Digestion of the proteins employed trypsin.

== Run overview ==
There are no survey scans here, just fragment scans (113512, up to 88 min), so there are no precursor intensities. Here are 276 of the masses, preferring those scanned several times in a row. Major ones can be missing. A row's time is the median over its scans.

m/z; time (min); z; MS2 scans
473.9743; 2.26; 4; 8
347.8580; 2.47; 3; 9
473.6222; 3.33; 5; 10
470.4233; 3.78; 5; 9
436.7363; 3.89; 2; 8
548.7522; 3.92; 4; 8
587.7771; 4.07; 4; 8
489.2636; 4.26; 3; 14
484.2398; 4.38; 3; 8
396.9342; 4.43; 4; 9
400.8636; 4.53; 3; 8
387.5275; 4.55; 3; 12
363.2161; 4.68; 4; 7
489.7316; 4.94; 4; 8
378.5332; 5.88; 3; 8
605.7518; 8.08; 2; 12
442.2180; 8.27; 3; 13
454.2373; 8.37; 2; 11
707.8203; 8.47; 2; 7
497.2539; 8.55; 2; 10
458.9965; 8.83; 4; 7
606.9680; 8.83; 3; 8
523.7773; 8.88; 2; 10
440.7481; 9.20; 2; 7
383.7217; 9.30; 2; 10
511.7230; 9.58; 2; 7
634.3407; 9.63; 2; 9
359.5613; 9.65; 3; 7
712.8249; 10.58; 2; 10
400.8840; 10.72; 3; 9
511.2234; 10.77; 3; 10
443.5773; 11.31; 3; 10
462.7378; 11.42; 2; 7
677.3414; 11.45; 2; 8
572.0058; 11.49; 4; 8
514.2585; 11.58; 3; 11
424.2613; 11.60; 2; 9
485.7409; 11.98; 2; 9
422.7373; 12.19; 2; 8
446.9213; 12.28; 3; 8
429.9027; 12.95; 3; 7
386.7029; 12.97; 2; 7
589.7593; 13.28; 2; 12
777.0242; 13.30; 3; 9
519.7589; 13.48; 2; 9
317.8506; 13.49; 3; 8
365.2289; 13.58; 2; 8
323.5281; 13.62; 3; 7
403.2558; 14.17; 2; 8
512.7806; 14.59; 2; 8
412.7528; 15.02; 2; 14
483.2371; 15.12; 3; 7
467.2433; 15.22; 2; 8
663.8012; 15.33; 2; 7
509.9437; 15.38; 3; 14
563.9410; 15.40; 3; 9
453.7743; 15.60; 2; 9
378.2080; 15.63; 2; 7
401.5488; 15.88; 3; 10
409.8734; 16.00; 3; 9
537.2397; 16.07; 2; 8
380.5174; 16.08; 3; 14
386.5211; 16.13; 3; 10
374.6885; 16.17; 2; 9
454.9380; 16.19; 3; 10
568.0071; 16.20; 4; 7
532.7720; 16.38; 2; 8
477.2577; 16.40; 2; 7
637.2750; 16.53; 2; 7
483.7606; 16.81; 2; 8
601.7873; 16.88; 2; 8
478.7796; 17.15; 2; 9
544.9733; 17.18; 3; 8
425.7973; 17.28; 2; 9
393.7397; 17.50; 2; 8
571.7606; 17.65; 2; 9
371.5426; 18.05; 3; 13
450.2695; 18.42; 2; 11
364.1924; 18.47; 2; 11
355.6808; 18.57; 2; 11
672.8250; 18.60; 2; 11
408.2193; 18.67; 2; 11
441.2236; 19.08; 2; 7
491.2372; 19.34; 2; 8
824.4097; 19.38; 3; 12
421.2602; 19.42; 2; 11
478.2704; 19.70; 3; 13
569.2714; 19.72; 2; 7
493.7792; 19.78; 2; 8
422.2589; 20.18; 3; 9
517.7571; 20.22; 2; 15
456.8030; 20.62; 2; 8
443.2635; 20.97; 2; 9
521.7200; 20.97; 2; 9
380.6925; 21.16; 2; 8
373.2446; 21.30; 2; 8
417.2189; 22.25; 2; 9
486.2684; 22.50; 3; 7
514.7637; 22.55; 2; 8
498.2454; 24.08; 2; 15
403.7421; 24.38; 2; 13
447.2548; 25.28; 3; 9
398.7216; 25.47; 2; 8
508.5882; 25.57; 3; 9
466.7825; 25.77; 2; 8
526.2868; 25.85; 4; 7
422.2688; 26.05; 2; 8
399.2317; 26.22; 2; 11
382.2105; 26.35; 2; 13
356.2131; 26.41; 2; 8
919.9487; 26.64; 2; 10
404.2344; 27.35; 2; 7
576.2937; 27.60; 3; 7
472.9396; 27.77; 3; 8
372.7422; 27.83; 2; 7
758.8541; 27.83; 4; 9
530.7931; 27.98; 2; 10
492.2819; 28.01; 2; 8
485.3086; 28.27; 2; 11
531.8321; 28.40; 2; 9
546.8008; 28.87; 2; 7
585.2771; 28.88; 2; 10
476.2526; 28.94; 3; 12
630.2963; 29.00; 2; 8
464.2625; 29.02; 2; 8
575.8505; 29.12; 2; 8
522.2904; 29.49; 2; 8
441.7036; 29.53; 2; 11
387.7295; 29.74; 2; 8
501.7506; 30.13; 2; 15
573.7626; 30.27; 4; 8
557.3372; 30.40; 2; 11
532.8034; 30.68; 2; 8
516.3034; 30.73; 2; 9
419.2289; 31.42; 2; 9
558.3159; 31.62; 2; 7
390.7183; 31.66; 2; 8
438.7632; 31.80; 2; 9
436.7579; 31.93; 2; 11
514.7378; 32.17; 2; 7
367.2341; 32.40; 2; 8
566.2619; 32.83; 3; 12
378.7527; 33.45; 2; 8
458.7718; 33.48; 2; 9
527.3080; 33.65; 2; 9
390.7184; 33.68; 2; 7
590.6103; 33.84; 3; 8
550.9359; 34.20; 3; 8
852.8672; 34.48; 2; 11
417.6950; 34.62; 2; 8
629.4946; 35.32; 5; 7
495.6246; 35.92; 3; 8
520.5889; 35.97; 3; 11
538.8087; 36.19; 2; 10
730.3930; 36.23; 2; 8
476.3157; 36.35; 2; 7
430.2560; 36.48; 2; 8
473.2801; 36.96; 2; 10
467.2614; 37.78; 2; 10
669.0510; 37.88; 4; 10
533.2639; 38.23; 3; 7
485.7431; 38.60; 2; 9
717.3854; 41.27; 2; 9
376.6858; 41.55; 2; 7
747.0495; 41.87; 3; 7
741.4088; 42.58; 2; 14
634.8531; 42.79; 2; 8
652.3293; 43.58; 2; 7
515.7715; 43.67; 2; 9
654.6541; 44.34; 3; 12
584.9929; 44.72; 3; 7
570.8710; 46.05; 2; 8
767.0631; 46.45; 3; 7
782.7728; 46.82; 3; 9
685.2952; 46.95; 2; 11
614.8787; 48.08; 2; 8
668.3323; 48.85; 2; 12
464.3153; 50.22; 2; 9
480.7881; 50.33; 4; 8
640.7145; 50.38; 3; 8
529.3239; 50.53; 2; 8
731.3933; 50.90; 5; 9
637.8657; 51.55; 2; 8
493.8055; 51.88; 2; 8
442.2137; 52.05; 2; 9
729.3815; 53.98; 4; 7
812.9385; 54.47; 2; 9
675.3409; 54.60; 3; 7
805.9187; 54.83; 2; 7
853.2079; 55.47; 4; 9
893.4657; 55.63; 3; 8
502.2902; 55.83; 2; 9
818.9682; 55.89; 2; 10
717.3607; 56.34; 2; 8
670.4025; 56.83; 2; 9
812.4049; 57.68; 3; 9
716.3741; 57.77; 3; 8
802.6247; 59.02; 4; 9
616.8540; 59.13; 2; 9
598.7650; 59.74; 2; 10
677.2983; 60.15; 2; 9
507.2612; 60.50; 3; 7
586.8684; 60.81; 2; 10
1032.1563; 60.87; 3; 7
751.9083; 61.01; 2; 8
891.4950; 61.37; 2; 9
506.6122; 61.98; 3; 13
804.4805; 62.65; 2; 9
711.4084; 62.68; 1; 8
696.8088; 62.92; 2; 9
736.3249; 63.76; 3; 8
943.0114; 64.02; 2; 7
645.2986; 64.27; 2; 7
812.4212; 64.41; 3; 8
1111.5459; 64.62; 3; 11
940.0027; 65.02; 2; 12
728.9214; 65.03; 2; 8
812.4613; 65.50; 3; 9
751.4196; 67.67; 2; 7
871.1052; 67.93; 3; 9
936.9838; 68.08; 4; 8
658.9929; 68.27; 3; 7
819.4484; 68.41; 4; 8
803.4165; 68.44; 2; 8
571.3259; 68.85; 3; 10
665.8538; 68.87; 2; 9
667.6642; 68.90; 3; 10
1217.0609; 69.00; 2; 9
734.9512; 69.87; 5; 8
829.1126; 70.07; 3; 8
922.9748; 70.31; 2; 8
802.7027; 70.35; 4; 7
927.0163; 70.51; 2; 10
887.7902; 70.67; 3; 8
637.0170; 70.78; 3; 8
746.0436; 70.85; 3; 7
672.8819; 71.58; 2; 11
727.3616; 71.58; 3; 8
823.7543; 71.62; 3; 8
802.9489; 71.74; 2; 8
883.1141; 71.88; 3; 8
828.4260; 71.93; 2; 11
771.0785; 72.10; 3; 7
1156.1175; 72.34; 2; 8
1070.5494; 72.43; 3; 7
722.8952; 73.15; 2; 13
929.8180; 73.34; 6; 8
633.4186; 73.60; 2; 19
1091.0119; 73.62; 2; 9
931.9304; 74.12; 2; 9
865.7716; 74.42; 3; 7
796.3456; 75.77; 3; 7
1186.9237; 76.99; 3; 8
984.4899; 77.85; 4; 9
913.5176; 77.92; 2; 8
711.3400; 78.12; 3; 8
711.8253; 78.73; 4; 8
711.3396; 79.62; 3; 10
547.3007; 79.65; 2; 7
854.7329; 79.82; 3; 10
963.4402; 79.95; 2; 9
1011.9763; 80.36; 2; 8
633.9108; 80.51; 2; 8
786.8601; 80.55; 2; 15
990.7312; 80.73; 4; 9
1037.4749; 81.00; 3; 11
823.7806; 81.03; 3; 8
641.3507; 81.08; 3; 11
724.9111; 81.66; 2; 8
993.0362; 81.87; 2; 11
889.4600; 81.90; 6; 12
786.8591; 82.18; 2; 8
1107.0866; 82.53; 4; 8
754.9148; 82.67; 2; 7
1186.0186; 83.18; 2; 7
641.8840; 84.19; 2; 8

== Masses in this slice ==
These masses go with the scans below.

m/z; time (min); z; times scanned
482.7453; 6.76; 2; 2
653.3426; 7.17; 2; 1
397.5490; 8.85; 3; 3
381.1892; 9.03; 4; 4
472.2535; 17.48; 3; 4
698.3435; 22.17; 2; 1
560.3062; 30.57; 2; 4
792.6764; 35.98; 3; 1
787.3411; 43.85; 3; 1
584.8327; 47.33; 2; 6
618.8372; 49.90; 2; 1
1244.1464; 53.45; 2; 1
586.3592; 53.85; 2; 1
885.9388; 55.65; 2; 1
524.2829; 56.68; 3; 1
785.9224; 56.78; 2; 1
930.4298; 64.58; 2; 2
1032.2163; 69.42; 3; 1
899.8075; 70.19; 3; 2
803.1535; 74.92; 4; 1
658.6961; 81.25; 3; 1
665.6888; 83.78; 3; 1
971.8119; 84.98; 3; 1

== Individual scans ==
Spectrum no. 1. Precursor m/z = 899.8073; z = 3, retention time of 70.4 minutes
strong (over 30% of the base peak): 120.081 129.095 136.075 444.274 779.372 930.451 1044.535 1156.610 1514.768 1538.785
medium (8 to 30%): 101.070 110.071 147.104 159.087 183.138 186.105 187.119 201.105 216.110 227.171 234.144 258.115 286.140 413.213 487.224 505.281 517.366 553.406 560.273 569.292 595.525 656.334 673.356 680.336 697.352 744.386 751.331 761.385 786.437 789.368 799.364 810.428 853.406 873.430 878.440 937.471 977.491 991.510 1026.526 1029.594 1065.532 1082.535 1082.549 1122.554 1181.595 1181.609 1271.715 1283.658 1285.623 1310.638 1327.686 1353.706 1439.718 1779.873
Fragment assignments:
234.144,y2 +SK
444.274,y4 +PL
744.386,y7 +DGQ
873.430,y8 +E
930.451,y9 +G
1156.610,y11 +IL
1283.658,y24²⁺
569.292,b5
697.352,b6 +Q
810.428,b7 +I
1026.526,b9 +SE
656.334,b12²⁺ +GVE
1439.718,b13 +Q
1538.785,b14 +V
680.336,b6-NH3
1065.532,b10-H2O
761.385,b14-NH3²⁺
286.140,internal EGV
101.070,imm. Q
Shortlist: {"KDPVEQISEGVEQVILGEDGQPLSK isolated at M+3": "confident"}

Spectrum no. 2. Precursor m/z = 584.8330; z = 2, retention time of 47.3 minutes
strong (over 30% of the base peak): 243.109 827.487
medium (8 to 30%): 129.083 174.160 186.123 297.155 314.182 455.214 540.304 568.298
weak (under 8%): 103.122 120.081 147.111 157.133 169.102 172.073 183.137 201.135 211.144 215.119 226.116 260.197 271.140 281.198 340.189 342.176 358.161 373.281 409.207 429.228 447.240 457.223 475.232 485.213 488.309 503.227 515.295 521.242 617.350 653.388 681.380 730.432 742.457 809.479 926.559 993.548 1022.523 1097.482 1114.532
Fragment assignments:
147.111,y1 +K
260.197,y2 +L
373.281,y3 +I
488.309,y4 +D
617.350,y5 +E
730.432,y6 +L
827.487,y7 +P
926.559,y8 +V
243.109,b3 +AGN
342.176,b4 +V
809.479,y7-H2O
540.304,y10-H2O²⁺
314.182,a4
172.073,internal GN
211.144,internal PL
271.140,internal GNV
340.189,internal PLE
358.161,internal LED
455.214,internal PLED
568.298,internal PLEDI
681.380,internal PLEDIL
Shortlist: {"AGNVPLEDILK": "confident"}

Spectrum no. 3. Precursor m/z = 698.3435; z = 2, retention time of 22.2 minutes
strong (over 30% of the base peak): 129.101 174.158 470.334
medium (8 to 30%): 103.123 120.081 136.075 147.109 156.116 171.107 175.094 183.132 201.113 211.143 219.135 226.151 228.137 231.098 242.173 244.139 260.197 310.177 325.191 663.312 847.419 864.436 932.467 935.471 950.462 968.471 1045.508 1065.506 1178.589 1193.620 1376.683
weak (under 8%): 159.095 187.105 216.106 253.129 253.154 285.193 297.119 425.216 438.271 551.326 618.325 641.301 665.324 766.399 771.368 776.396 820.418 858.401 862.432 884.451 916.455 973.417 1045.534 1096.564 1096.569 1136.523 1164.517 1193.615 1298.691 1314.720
Fragment assignments:
310.177,y2 +YK
766.399,y6
968.471,y7 +W(+15.99)
1096.569,y8 +K
1193.620,y9 +P
858.401,b7
129.101,y1-H2O
950.462,y7-H2O
136.075,imm. Y
Shortlist: {"DSPKW(+15.99)DLDLYK": "possible"}

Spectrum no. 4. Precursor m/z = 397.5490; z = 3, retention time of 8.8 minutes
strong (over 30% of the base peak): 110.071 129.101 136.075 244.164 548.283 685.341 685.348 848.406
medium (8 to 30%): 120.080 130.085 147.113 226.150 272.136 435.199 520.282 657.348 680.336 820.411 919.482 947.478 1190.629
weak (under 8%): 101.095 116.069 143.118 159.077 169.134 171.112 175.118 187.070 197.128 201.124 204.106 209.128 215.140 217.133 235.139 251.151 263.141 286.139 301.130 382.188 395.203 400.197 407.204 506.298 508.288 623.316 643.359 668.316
Fragment assignments:
147.113,y1 +K
244.164,y2 +P
506.298,y4 +YV
643.359,y5 +H
272.136,b2 +RD
435.199,b3 +Y
548.283,b4 +L
685.341,b5 +H
848.406,b6 +Y
947.478,b7 +V
129.101,y1-H2O
130.085,y1-NH3
668.316,b5-NH3
407.204,a3
657.348,a5
820.411,a6
919.482,a7
1190.629,parent
169.134,internal VP-CO
197.128,internal VP
251.151,internal LH
263.141,internal YV
301.130,internal HY
400.197,internal HYV
110.071,imm. H
136.075,imm. Y
Shortlist: {"RDYLHYVPK": "confident"}

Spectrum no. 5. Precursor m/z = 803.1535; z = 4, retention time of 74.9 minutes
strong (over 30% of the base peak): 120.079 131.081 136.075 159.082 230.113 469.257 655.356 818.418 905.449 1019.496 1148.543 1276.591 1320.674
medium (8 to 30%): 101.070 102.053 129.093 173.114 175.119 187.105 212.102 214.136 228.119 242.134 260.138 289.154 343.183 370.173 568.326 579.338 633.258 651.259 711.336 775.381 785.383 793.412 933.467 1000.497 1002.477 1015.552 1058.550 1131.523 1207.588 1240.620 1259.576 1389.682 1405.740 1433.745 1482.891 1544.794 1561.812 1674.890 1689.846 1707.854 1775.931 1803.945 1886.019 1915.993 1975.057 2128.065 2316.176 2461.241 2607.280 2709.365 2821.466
Fragment assignments:
175.119,y1 +R
469.257,y3 +FF
568.326,y4 +V
655.356,y5 +S
818.418,y6 +Y
905.449,y7 +S
1019.496,y8 +N
1148.543,y9 +E
1276.591,y10 +Q
1389.682,y11 +L
2316.176,y19
2709.365,y22 +TEY
1561.812,y26²⁺
1707.854,b15
1002.477,y8-NH3
1131.523,y9-NH3
1259.576,y10-NH3
1000.497,y16-H2O²⁺
2128.065,y17-H2O
2461.241,y20-H2O
370.173,b4-H2O
1689.846,b15-H2O
1915.993,b17-H2O
131.081,a2
212.102,internal TQ-H2O
230.113,internal TQ
101.070,imm. Q
120.079,imm. F
136.075,imm. Y
Shortlist: {"SATQLTEYGIQHLHQLLQENSYSVFFR": "confident"}

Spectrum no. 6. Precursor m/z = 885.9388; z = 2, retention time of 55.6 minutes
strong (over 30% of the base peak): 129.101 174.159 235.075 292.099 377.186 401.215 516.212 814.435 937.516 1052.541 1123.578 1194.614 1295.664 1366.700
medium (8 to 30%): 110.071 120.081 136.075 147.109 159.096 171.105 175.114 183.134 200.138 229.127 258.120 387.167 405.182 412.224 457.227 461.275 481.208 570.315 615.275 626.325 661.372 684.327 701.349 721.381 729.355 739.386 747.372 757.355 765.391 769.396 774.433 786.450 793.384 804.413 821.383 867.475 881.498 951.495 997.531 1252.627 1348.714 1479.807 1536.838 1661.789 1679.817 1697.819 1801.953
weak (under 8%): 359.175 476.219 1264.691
Fragment assignments:
401.215,y3 +PER
661.372,y5 +FI
937.516,y7 +YI
1052.541,y8 +D
1123.578,y9 +A
1194.614,y10 +A
1295.664,y11 +T
1366.700,y12 +A
235.075,b2 +M(+15.99)S
292.099,b3 +G
405.182,b4 +I
476.219,b5 +A
387.167,b4-H2O
377.186,a4
120.081,imm. F
136.075,imm. Y
Shortlist: {"M(+15.99)SGIATAADYIFIPER": "confident"}

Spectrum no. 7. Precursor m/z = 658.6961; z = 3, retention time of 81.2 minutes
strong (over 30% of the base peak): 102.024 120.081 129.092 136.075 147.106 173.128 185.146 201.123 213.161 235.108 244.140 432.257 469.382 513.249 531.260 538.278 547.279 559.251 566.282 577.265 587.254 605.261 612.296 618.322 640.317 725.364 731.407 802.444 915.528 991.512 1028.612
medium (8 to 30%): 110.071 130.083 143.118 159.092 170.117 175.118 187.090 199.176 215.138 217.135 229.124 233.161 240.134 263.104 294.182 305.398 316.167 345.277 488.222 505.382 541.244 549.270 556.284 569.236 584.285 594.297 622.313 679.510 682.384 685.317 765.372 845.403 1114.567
Fragment assignments:
175.118,y1 +R
432.257,y4 +GLS
547.279,y5 +D
618.322,y6 +A
731.407,y7 +I
802.444,y8 +A
915.528,y9 +L
1028.612,y10 +L
201.123,b2 +SL
845.403,b8
244.140,y2-H2O
173.128,a2
Shortlist: {"SLQSTDNVVLLAIADGLSR isolated at M+2": "confident"}

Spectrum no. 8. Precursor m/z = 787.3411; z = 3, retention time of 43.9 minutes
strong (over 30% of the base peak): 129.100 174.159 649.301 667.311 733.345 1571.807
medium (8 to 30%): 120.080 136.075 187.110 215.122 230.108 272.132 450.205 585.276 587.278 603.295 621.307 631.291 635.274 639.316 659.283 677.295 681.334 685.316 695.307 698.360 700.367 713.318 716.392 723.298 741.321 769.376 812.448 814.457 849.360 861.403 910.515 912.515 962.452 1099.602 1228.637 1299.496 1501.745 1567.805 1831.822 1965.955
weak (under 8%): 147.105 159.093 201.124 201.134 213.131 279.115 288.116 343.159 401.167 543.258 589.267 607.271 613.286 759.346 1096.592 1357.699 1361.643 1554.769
Fragment assignments:
733.345,y6
861.403,y7 +Q
962.452,y8 +T
401.167,b4
849.360,b8
1299.496,b12
129.100,a2
136.075,imm. Y
159.093,imm. W
Shortlist: {"VGEDPSTYYGDDVTQPWGSMR": "probable"}

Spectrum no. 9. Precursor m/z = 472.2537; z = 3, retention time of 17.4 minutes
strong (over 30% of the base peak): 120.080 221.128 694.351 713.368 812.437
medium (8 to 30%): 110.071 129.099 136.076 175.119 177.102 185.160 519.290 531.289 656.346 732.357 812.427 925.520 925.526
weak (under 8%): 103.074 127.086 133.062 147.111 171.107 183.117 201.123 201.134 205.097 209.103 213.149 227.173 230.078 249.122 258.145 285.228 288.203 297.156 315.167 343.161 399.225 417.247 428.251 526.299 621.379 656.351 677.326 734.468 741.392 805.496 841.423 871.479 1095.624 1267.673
Fragment assignments:
175.119,y1 +R
519.290,y5
656.346,y6 +H
713.368,y7 +G
812.437,y8 +V
925.520,y9 +I
1095.624,y11 +GI
1267.673,y13 +GD
205.097,b2 +FG
741.392,b8-H2O
177.102,a2
201.123,internal TV
227.173,internal II
230.078,internal GDG
343.161,internal GDGI
399.225,internal DGII
110.071,imm. H
120.080,imm. F
Shortlist: {"FGDGIIVGHGSTVR": "confident"}

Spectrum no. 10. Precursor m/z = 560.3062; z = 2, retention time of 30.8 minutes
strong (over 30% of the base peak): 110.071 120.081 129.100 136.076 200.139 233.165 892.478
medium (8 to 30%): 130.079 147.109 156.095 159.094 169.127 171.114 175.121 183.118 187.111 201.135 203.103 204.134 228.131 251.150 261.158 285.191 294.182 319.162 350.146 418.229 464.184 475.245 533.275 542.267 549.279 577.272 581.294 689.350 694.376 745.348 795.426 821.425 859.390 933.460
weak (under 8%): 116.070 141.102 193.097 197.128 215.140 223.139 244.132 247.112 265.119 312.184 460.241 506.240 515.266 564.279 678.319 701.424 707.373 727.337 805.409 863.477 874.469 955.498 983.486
Fragment assignments:
204.134,y2 +GK
319.162,y3 +D
418.229,y4 +V
581.294,y5 +Y
694.376,y6 +L
795.426,y7 +T
892.478,y8 +P
228.131,b2 +NL
874.469,y8-H2O
200.139,a2
689.350,internal PTLYVD
136.076,imm. Y
Shortlist: {"NLPTLYVDGK": "confident"}

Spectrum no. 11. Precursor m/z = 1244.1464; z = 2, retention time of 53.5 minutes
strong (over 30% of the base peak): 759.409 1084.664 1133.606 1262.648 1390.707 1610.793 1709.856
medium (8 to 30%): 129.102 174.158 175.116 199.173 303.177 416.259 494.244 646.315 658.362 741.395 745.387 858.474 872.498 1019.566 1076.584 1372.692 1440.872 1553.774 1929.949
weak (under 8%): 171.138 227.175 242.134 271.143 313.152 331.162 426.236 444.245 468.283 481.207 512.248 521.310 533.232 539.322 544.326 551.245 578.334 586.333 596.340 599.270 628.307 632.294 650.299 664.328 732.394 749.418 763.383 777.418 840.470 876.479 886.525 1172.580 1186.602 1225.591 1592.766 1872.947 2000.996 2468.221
Fragment assignments:
175.116,y1 +R
303.177,y2 +Q
416.259,y3 +L
544.326,y4 +Q
658.362,y5 +N
759.409,y6 +T
872.498,y7 +L
1019.566,y8 +F
1076.584,y9 +G
1133.606,y10 +G
1262.648,y11 +E
1390.707,y12 +Q
1553.774,y13 +Y
1610.793,y14 +G
1709.856,y15 +V
1872.947,y16 +Y
1929.949,y17 +G
2000.996,y18 +A
227.175,b2 +LL
777.418,b8
876.479,b9 +V
741.395,y6-H2O
1372.692,y12-H2O
1592.766,y14-H2O
468.283,b5-H2O
539.322,b6-H2O
596.340,b7-H2O
858.474,b9-H2O
749.418,a8
331.162,internal GTTA
Shortlist: {"LLGTTAGYVGYQEGGFLTNQLQR isolated at M+1": "confident"}

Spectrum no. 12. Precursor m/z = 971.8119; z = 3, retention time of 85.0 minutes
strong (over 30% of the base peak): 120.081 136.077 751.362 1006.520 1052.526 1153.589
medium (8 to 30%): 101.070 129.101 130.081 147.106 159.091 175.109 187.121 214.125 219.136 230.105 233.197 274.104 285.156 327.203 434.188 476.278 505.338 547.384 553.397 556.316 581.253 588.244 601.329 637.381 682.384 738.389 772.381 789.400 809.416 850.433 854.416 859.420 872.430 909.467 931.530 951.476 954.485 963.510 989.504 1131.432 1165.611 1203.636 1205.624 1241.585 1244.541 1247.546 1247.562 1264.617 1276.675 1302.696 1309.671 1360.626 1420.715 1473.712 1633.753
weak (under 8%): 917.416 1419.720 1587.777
Fragment assignments:
476.278,y4
738.389,y6 +YV
909.467,y8 +GN
1006.520,y9 +P
1153.589,y10 +F
1309.671,y12 +GV
274.104,b3 +SDA
588.244,b6 +AGW
129.101,y1-H2O
989.504,y9-NH3
1419.720,y13-H2O
1420.715,y13-NH3
285.156,internal GVQ
101.070,imm. Q
120.081,imm. F
136.077,imm. Y
159.091,imm. W
Shortlist: {"SDAAGWWVGIYNGVQGVFPGNYVELSK": "probable"}

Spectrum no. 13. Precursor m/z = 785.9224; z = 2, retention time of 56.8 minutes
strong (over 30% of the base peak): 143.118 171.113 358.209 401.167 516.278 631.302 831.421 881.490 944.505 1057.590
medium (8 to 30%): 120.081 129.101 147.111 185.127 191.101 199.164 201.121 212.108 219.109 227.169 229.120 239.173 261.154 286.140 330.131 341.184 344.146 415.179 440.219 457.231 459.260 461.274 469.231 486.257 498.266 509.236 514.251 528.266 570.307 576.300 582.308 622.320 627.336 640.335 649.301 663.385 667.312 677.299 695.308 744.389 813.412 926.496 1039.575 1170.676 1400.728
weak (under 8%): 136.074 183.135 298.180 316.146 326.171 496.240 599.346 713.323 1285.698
Fragment assignments:
147.111,y1 +K
261.154,y2 +N
358.209,y3 +P
459.260,y4 +T
516.278,y5 +G
631.302,y6 +D
744.389,y7 +L
831.421,y8 +S
944.505,y9 +L
1057.590,y10 +L
1170.676,y11 +L
1285.698,y12 +D
1400.728,y13 +D
171.113,b2 +AV
286.140,b3 +D
401.167,b4 +D
514.251,b5 +L
627.336,b6 +L
129.101,y1-H2O
341.184,y3-NH3
498.266,y5-H2O
813.412,y8-H2O
926.496,y9-H2O
1039.575,y10-H2O
496.240,b5-H2O
143.118,a2
486.257,a5
229.120,internal DL
330.131,internal VDD
344.146,internal DDL
457.231,internal DDLL
Shortlist: {"AVDDLLLSLDGTPNK": "confident"}

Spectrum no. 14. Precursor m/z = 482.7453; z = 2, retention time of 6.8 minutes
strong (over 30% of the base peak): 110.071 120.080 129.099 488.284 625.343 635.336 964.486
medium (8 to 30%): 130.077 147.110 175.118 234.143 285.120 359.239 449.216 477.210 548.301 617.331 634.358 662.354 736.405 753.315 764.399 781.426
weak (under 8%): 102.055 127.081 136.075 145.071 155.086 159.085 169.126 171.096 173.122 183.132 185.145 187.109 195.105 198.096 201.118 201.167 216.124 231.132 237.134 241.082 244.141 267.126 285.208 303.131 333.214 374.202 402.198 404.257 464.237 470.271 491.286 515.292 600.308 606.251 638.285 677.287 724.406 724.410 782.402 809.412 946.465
Fragment assignments:
175.118,y1 +R
359.239,y3 +AI
488.284,y4 +E
625.343,y5 +H
724.410,y6 +V
241.082,b2 +(-17.03)-QE
477.210,b4 +VH
606.251,b5 +E
677.287,b6 +A
470.271,y4-H2O
449.216,a4
964.486,parent
102.055,imm. E
110.071,imm. H
Shortlist: {"(-17.03)-QEVHEAIR": "confident"}
Another precursor seems to contribute: KKEEFFSGSAVSK/3 at m/z 481.92, with y2 234.143, y3 333.214, y5 491.286, y6 548.301, y7 635.336, b5 662.354, y8 782.402

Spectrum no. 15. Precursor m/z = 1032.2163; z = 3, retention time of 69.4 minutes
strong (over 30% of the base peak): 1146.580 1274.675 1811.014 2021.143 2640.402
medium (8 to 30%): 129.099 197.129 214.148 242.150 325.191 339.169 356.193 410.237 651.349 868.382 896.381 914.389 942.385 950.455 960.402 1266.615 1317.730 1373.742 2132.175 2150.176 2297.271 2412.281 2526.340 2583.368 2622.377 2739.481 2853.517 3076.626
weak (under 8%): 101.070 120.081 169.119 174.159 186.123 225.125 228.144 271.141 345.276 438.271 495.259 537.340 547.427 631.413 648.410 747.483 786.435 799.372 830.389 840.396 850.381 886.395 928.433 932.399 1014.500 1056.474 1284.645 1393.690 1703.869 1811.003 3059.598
Fragment assignments:
651.349,y5
950.455,y8 +PSD
1146.580,y10 +PV
1274.675,y11 +K
1373.742,y12 +V
1811.003,y16
2021.143,y18 +PL
2150.176,y19 +E
2297.271,y20 +F
2412.281,y21 +D
2526.340,y22 +N
2583.368,y23 +G
2640.402,y24 +G
2739.481,y25 +V
2853.517,y26 +N
242.150,b2 +QL
356.193,b3 +N
1284.645,b12
2132.175,y19-H2O
2622.377,y24-H2O
225.125,b2-NH3
339.169,b3-NH3
495.259,b5-NH3
928.433,b9-NH3
1056.474,b10-H2O
1266.615,b12-H2O
1703.869,b16-H2O
101.070,a1
197.129,internal PV
271.141,internal NVG
438.271,internal LPLN
537.340,internal PLNLV
648.410,internal PLPLNL
120.081,imm. F
Shortlist: {"QLNVGGNDFEPLPLNLVKPVPSDFEISR": "confident"}

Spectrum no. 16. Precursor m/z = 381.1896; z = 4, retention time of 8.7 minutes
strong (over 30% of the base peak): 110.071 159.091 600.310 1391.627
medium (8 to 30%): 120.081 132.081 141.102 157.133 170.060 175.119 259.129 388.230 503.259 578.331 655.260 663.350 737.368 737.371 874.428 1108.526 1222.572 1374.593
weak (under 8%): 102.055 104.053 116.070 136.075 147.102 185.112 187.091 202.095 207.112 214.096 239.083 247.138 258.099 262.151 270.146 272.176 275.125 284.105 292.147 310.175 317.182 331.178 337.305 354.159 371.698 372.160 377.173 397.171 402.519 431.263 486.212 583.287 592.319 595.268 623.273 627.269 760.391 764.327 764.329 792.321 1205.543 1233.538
Fragment assignments:
175.119,y1 +R
388.230,y3 +NV
503.259,y4 +D
600.310,y5 +P
737.368,y6 +H
874.428,y7 +H
292.147,y7³⁺
1108.526,y9 +SF
1222.572,y10 +N
583.287,y5-NH3
1205.543,y10-NH3
1391.627,y11-NH3
272.176,a2
275.125,internal HH
486.212,internal NSFH
110.071,imm. H
120.081,imm. F
159.091,imm. W
Shortlist: {"LWNSFHHPDNVR": "confident"}

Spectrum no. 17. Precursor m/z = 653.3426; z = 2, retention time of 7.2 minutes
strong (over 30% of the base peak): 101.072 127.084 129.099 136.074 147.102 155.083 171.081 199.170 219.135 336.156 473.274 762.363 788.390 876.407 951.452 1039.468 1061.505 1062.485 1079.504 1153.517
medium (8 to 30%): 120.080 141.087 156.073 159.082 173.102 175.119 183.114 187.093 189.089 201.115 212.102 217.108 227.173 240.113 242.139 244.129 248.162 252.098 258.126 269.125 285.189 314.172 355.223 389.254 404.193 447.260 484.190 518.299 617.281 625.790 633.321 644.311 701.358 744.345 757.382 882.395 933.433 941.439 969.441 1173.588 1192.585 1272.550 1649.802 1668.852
Fragment assignments:
248.162,y2 +TK
473.274,y4 +PQ
701.358,y6 +NN
788.390,y7 +S
951.452,y8 +Y
1079.504,y9 +Q
1192.585,y10 +L
227.173,b2 +IL
518.299,b4 +QY
933.433,y8-H2O
1061.505,y9-H2O
1062.485,y9-NH3
101.072,imm. Q
136.074,imm. Y
Shortlist: {"ILQYSNNPQTK": "confident"}
Another precursor seems to contribute: GPNYNEDETIR/2 at m/z 654.29, with b2 155.083, y1 175.119, b3 269.125, y3 389.254, y5 633.321, y6 762.363, y7 876.407, y8 1039.468, y9 1153.517

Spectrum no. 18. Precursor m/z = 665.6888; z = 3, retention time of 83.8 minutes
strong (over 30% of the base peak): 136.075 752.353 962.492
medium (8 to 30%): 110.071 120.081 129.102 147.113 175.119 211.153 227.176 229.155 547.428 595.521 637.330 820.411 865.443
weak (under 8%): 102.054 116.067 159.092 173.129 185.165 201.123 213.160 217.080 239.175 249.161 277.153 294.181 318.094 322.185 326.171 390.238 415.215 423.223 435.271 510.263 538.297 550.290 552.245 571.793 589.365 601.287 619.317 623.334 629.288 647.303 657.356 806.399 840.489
Fragment assignments:
175.119,y1 +R
322.185,y2 +F
435.271,y3 +I
550.290,y4 +D
637.330,y5 +S
752.353,y6 +D
865.443,y7 +L
962.492,y8 +P
538.297,y9²⁺ +L
227.176,b2 +IL
390.238,b3 +Y
820.411,b7
619.317,y5-H2O
185.165,internal VL-CO
213.160,internal VL
249.161,internal LY-CO
277.153,internal LY
318.094,internal DSD
326.171,internal PLD
120.081,imm. F
136.075,imm. Y
Shortlist: {"ILYLDSDVLPLDSDIFR isolated at M+1": "confident"}

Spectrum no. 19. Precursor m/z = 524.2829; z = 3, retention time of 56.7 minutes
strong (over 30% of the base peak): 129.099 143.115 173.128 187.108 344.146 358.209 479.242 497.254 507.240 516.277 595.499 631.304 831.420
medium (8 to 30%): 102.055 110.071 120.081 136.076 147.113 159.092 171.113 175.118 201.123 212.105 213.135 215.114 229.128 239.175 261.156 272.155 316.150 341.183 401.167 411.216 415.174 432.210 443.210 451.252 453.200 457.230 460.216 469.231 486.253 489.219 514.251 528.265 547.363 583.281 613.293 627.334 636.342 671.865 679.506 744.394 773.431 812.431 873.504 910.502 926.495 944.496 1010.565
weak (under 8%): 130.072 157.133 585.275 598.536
Same neutral mass as scan 13, at another charge and at about the same time. Shared peaks include scan 13's y1, y2, y3, y5, y6, y7, y8 and y9.
Fragment assignments:
147.113,y1 +K
261.156,y2 +N
358.209,y3 +P
516.277,y5 +GT
631.304,y6 +D
744.394,y7 +L
831.420,y8 +S
944.496,y9 +L
171.113,b2 +AV
401.167,b4 +DD
514.251,b5 +L
627.334,b6 +L
341.183,y3-NH3
613.293,y6-H2O
926.495,y9-H2O
486.253,a5
316.150,internal SLD
344.146,internal DDL
443.210,internal VDDL
457.230,internal DDLL
Shortlist: {"AVDDLLLSLDGTPNK": "confident"}

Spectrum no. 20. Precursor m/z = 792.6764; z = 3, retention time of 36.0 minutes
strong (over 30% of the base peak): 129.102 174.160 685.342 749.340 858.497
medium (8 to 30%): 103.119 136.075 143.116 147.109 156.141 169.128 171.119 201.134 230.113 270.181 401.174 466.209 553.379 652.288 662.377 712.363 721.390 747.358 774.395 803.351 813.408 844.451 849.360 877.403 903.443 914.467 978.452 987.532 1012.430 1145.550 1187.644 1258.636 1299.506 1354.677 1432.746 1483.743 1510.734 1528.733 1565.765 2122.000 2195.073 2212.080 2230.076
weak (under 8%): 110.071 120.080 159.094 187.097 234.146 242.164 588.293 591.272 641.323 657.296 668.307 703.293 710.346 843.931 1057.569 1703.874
Compared with scan 8, the neutral mass is about 16.01 Da heavier. The peaks in common include scan 8's b4, b8 and b12. Moved by the same mass: scan 8's y6 to 749.340, y7 to 877.403, y8 to 978.452.
Fragment assignments:
466.209,y4
652.288,y5 +W
749.340,y6 +P
877.403,y7 +Q
978.452,y8 +T
401.174,b4
849.360,b8
1012.430,b9 +Y
1299.506,b12 +GDD
588.293,y5-CH4SO
685.342,y6-CH4SO
813.408,y7-CH4SO
129.102,a2
136.075,imm. Y
159.094,imm. W
Shortlist: {"VGEDPSTYYGDDVTQPWGSM(+15.99)R": "probable"}

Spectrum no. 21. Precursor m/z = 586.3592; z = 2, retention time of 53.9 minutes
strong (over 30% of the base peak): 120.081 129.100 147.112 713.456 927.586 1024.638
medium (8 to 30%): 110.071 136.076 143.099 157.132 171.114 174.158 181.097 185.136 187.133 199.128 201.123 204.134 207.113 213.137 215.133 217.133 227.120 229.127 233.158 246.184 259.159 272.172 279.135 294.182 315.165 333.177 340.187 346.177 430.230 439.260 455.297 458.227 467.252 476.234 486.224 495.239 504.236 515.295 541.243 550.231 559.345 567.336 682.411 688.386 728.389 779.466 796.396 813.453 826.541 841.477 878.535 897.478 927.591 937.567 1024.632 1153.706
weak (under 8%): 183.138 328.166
Fragment assignments:
147.112,y1 +K
246.184,y2 +V
713.456,y6
826.541,y7 +L
927.586,y8 +T
1024.638,y9 +P
346.177,b3 +FPT
294.182,b5²⁺ +LK
813.453,b7 +PE
455.297,y8-H2O²⁺
227.120,b2-H2O
328.166,b3-H2O
217.133,a2
340.187,internal PEI
120.081,imm. F
Shortlist: {"FPTLKPEIVK": "confident"}

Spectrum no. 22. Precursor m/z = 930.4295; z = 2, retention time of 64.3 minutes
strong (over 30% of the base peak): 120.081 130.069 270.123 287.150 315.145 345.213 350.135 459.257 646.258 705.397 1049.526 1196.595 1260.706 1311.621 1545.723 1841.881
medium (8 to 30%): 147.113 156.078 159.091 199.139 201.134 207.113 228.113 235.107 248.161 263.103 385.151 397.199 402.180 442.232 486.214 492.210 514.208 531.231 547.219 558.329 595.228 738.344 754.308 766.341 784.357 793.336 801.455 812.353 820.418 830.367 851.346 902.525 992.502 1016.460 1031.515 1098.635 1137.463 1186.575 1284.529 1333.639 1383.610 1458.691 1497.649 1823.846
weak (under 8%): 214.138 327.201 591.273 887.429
Fragment assignments:
147.113,y1 +K
248.161,y2 +T
345.213,y3 +P
459.257,y4 +N
558.329,y5 +V
705.397,y6 +F
820.418,y7 +D
992.502,y9 +AT
1049.526,y10 +G
1196.595,y11 +F
1311.621,y12 +D
1458.691,y13 +F
1545.723,y14 +S
315.145,b2 +QW
402.180,b3 +S
327.201,y3-H2O
442.232,y4-NH3
1031.515,y10-H2O
385.151,b3-NH3
531.231,b4-H2O
646.258,b5-H2O
793.336,b6-H2O
1137.463,b10-H2O
1284.529,b11-H2O
1383.610,b12-H2O
1497.649,b13-H2O
287.150,a2
207.113,internal SF-CO
235.107,internal SF
263.103,internal FD
350.135,internal SFD
120.081,imm. F
159.091,imm. W
Shortlist: {"QWSFDFGATDFVNPTK": "confident"}

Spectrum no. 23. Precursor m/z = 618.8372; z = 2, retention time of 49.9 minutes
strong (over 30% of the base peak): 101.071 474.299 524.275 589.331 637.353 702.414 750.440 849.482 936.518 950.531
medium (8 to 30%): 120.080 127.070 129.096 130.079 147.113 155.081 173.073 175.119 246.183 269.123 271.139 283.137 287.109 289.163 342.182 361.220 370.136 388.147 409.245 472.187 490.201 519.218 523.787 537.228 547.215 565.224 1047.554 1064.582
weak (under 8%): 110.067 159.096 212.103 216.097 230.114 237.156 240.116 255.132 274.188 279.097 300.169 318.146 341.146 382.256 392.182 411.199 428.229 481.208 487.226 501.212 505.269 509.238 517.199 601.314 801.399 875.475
Fragment assignments:
147.113,y1 +K
246.183,y2 +V
409.245,y3 +Y
524.275,y4 +D
637.353,y5 +I
750.440,y6 +L
936.518,y7 +W
1064.582,y8 +Q
487.226,b4
1047.554,y8-NH3
523.787,y8-H2O²⁺
155.081,b2-H2O
283.137,b3-H2O
392.182,internal IDY
428.229,internal QWL
505.269,internal LIDY
101.071,imm. Q
Shortlist: {"ATQWLIDYVK": "confident"}

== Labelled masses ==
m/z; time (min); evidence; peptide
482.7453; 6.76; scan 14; (-17.03)-QEVHEAIR
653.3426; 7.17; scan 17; ILQYSNNPQTK
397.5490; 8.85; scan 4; RDYLHYVPK
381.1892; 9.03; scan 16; LWNSFHHPDNVR
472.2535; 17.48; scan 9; FGDGIIVGHGSTVR
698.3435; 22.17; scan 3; DSPKW(+15.99)DLDLYK (only a guess)
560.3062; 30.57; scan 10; NLPTLYVDGK
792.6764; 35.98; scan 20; VGEDPSTYYGDDVTQPWGSM(+15.99)R
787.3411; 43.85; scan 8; VGEDPSTYYGDDVTQPWGSMR
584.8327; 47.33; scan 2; AGNVPLEDILK
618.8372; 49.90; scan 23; ATQWLIDYVK
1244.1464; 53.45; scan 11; LLGTTAGYVGYQEGGFLTNQLQR isolated at M+1
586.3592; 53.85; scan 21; FPTLKPEIVK
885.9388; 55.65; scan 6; M(+15.99)SGIATAADYIFIPER
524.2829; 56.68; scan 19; AVDDLLLSLDGTPNK
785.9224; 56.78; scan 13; AVDDLLLSLDGTPNK
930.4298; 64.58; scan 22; QWSFDFGATDFVNPTK
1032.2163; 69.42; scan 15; QLNVGGNDFEPLPLNLVKPVPSDFEISR
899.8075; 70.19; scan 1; KDPVEQISEGVEQVILGEDGQPLSK isolated at M+3
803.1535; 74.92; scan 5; SATQLTEYGIQHLHQLLQENSYSVFFR
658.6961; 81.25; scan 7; SLQSTDNVVLLAIADGLSR isolated at M+2
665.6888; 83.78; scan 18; ILYLDSDVLPLDSDIFR isolated at M+1
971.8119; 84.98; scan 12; SDAAGWWVGIYNGVQGVFPGNYVELSK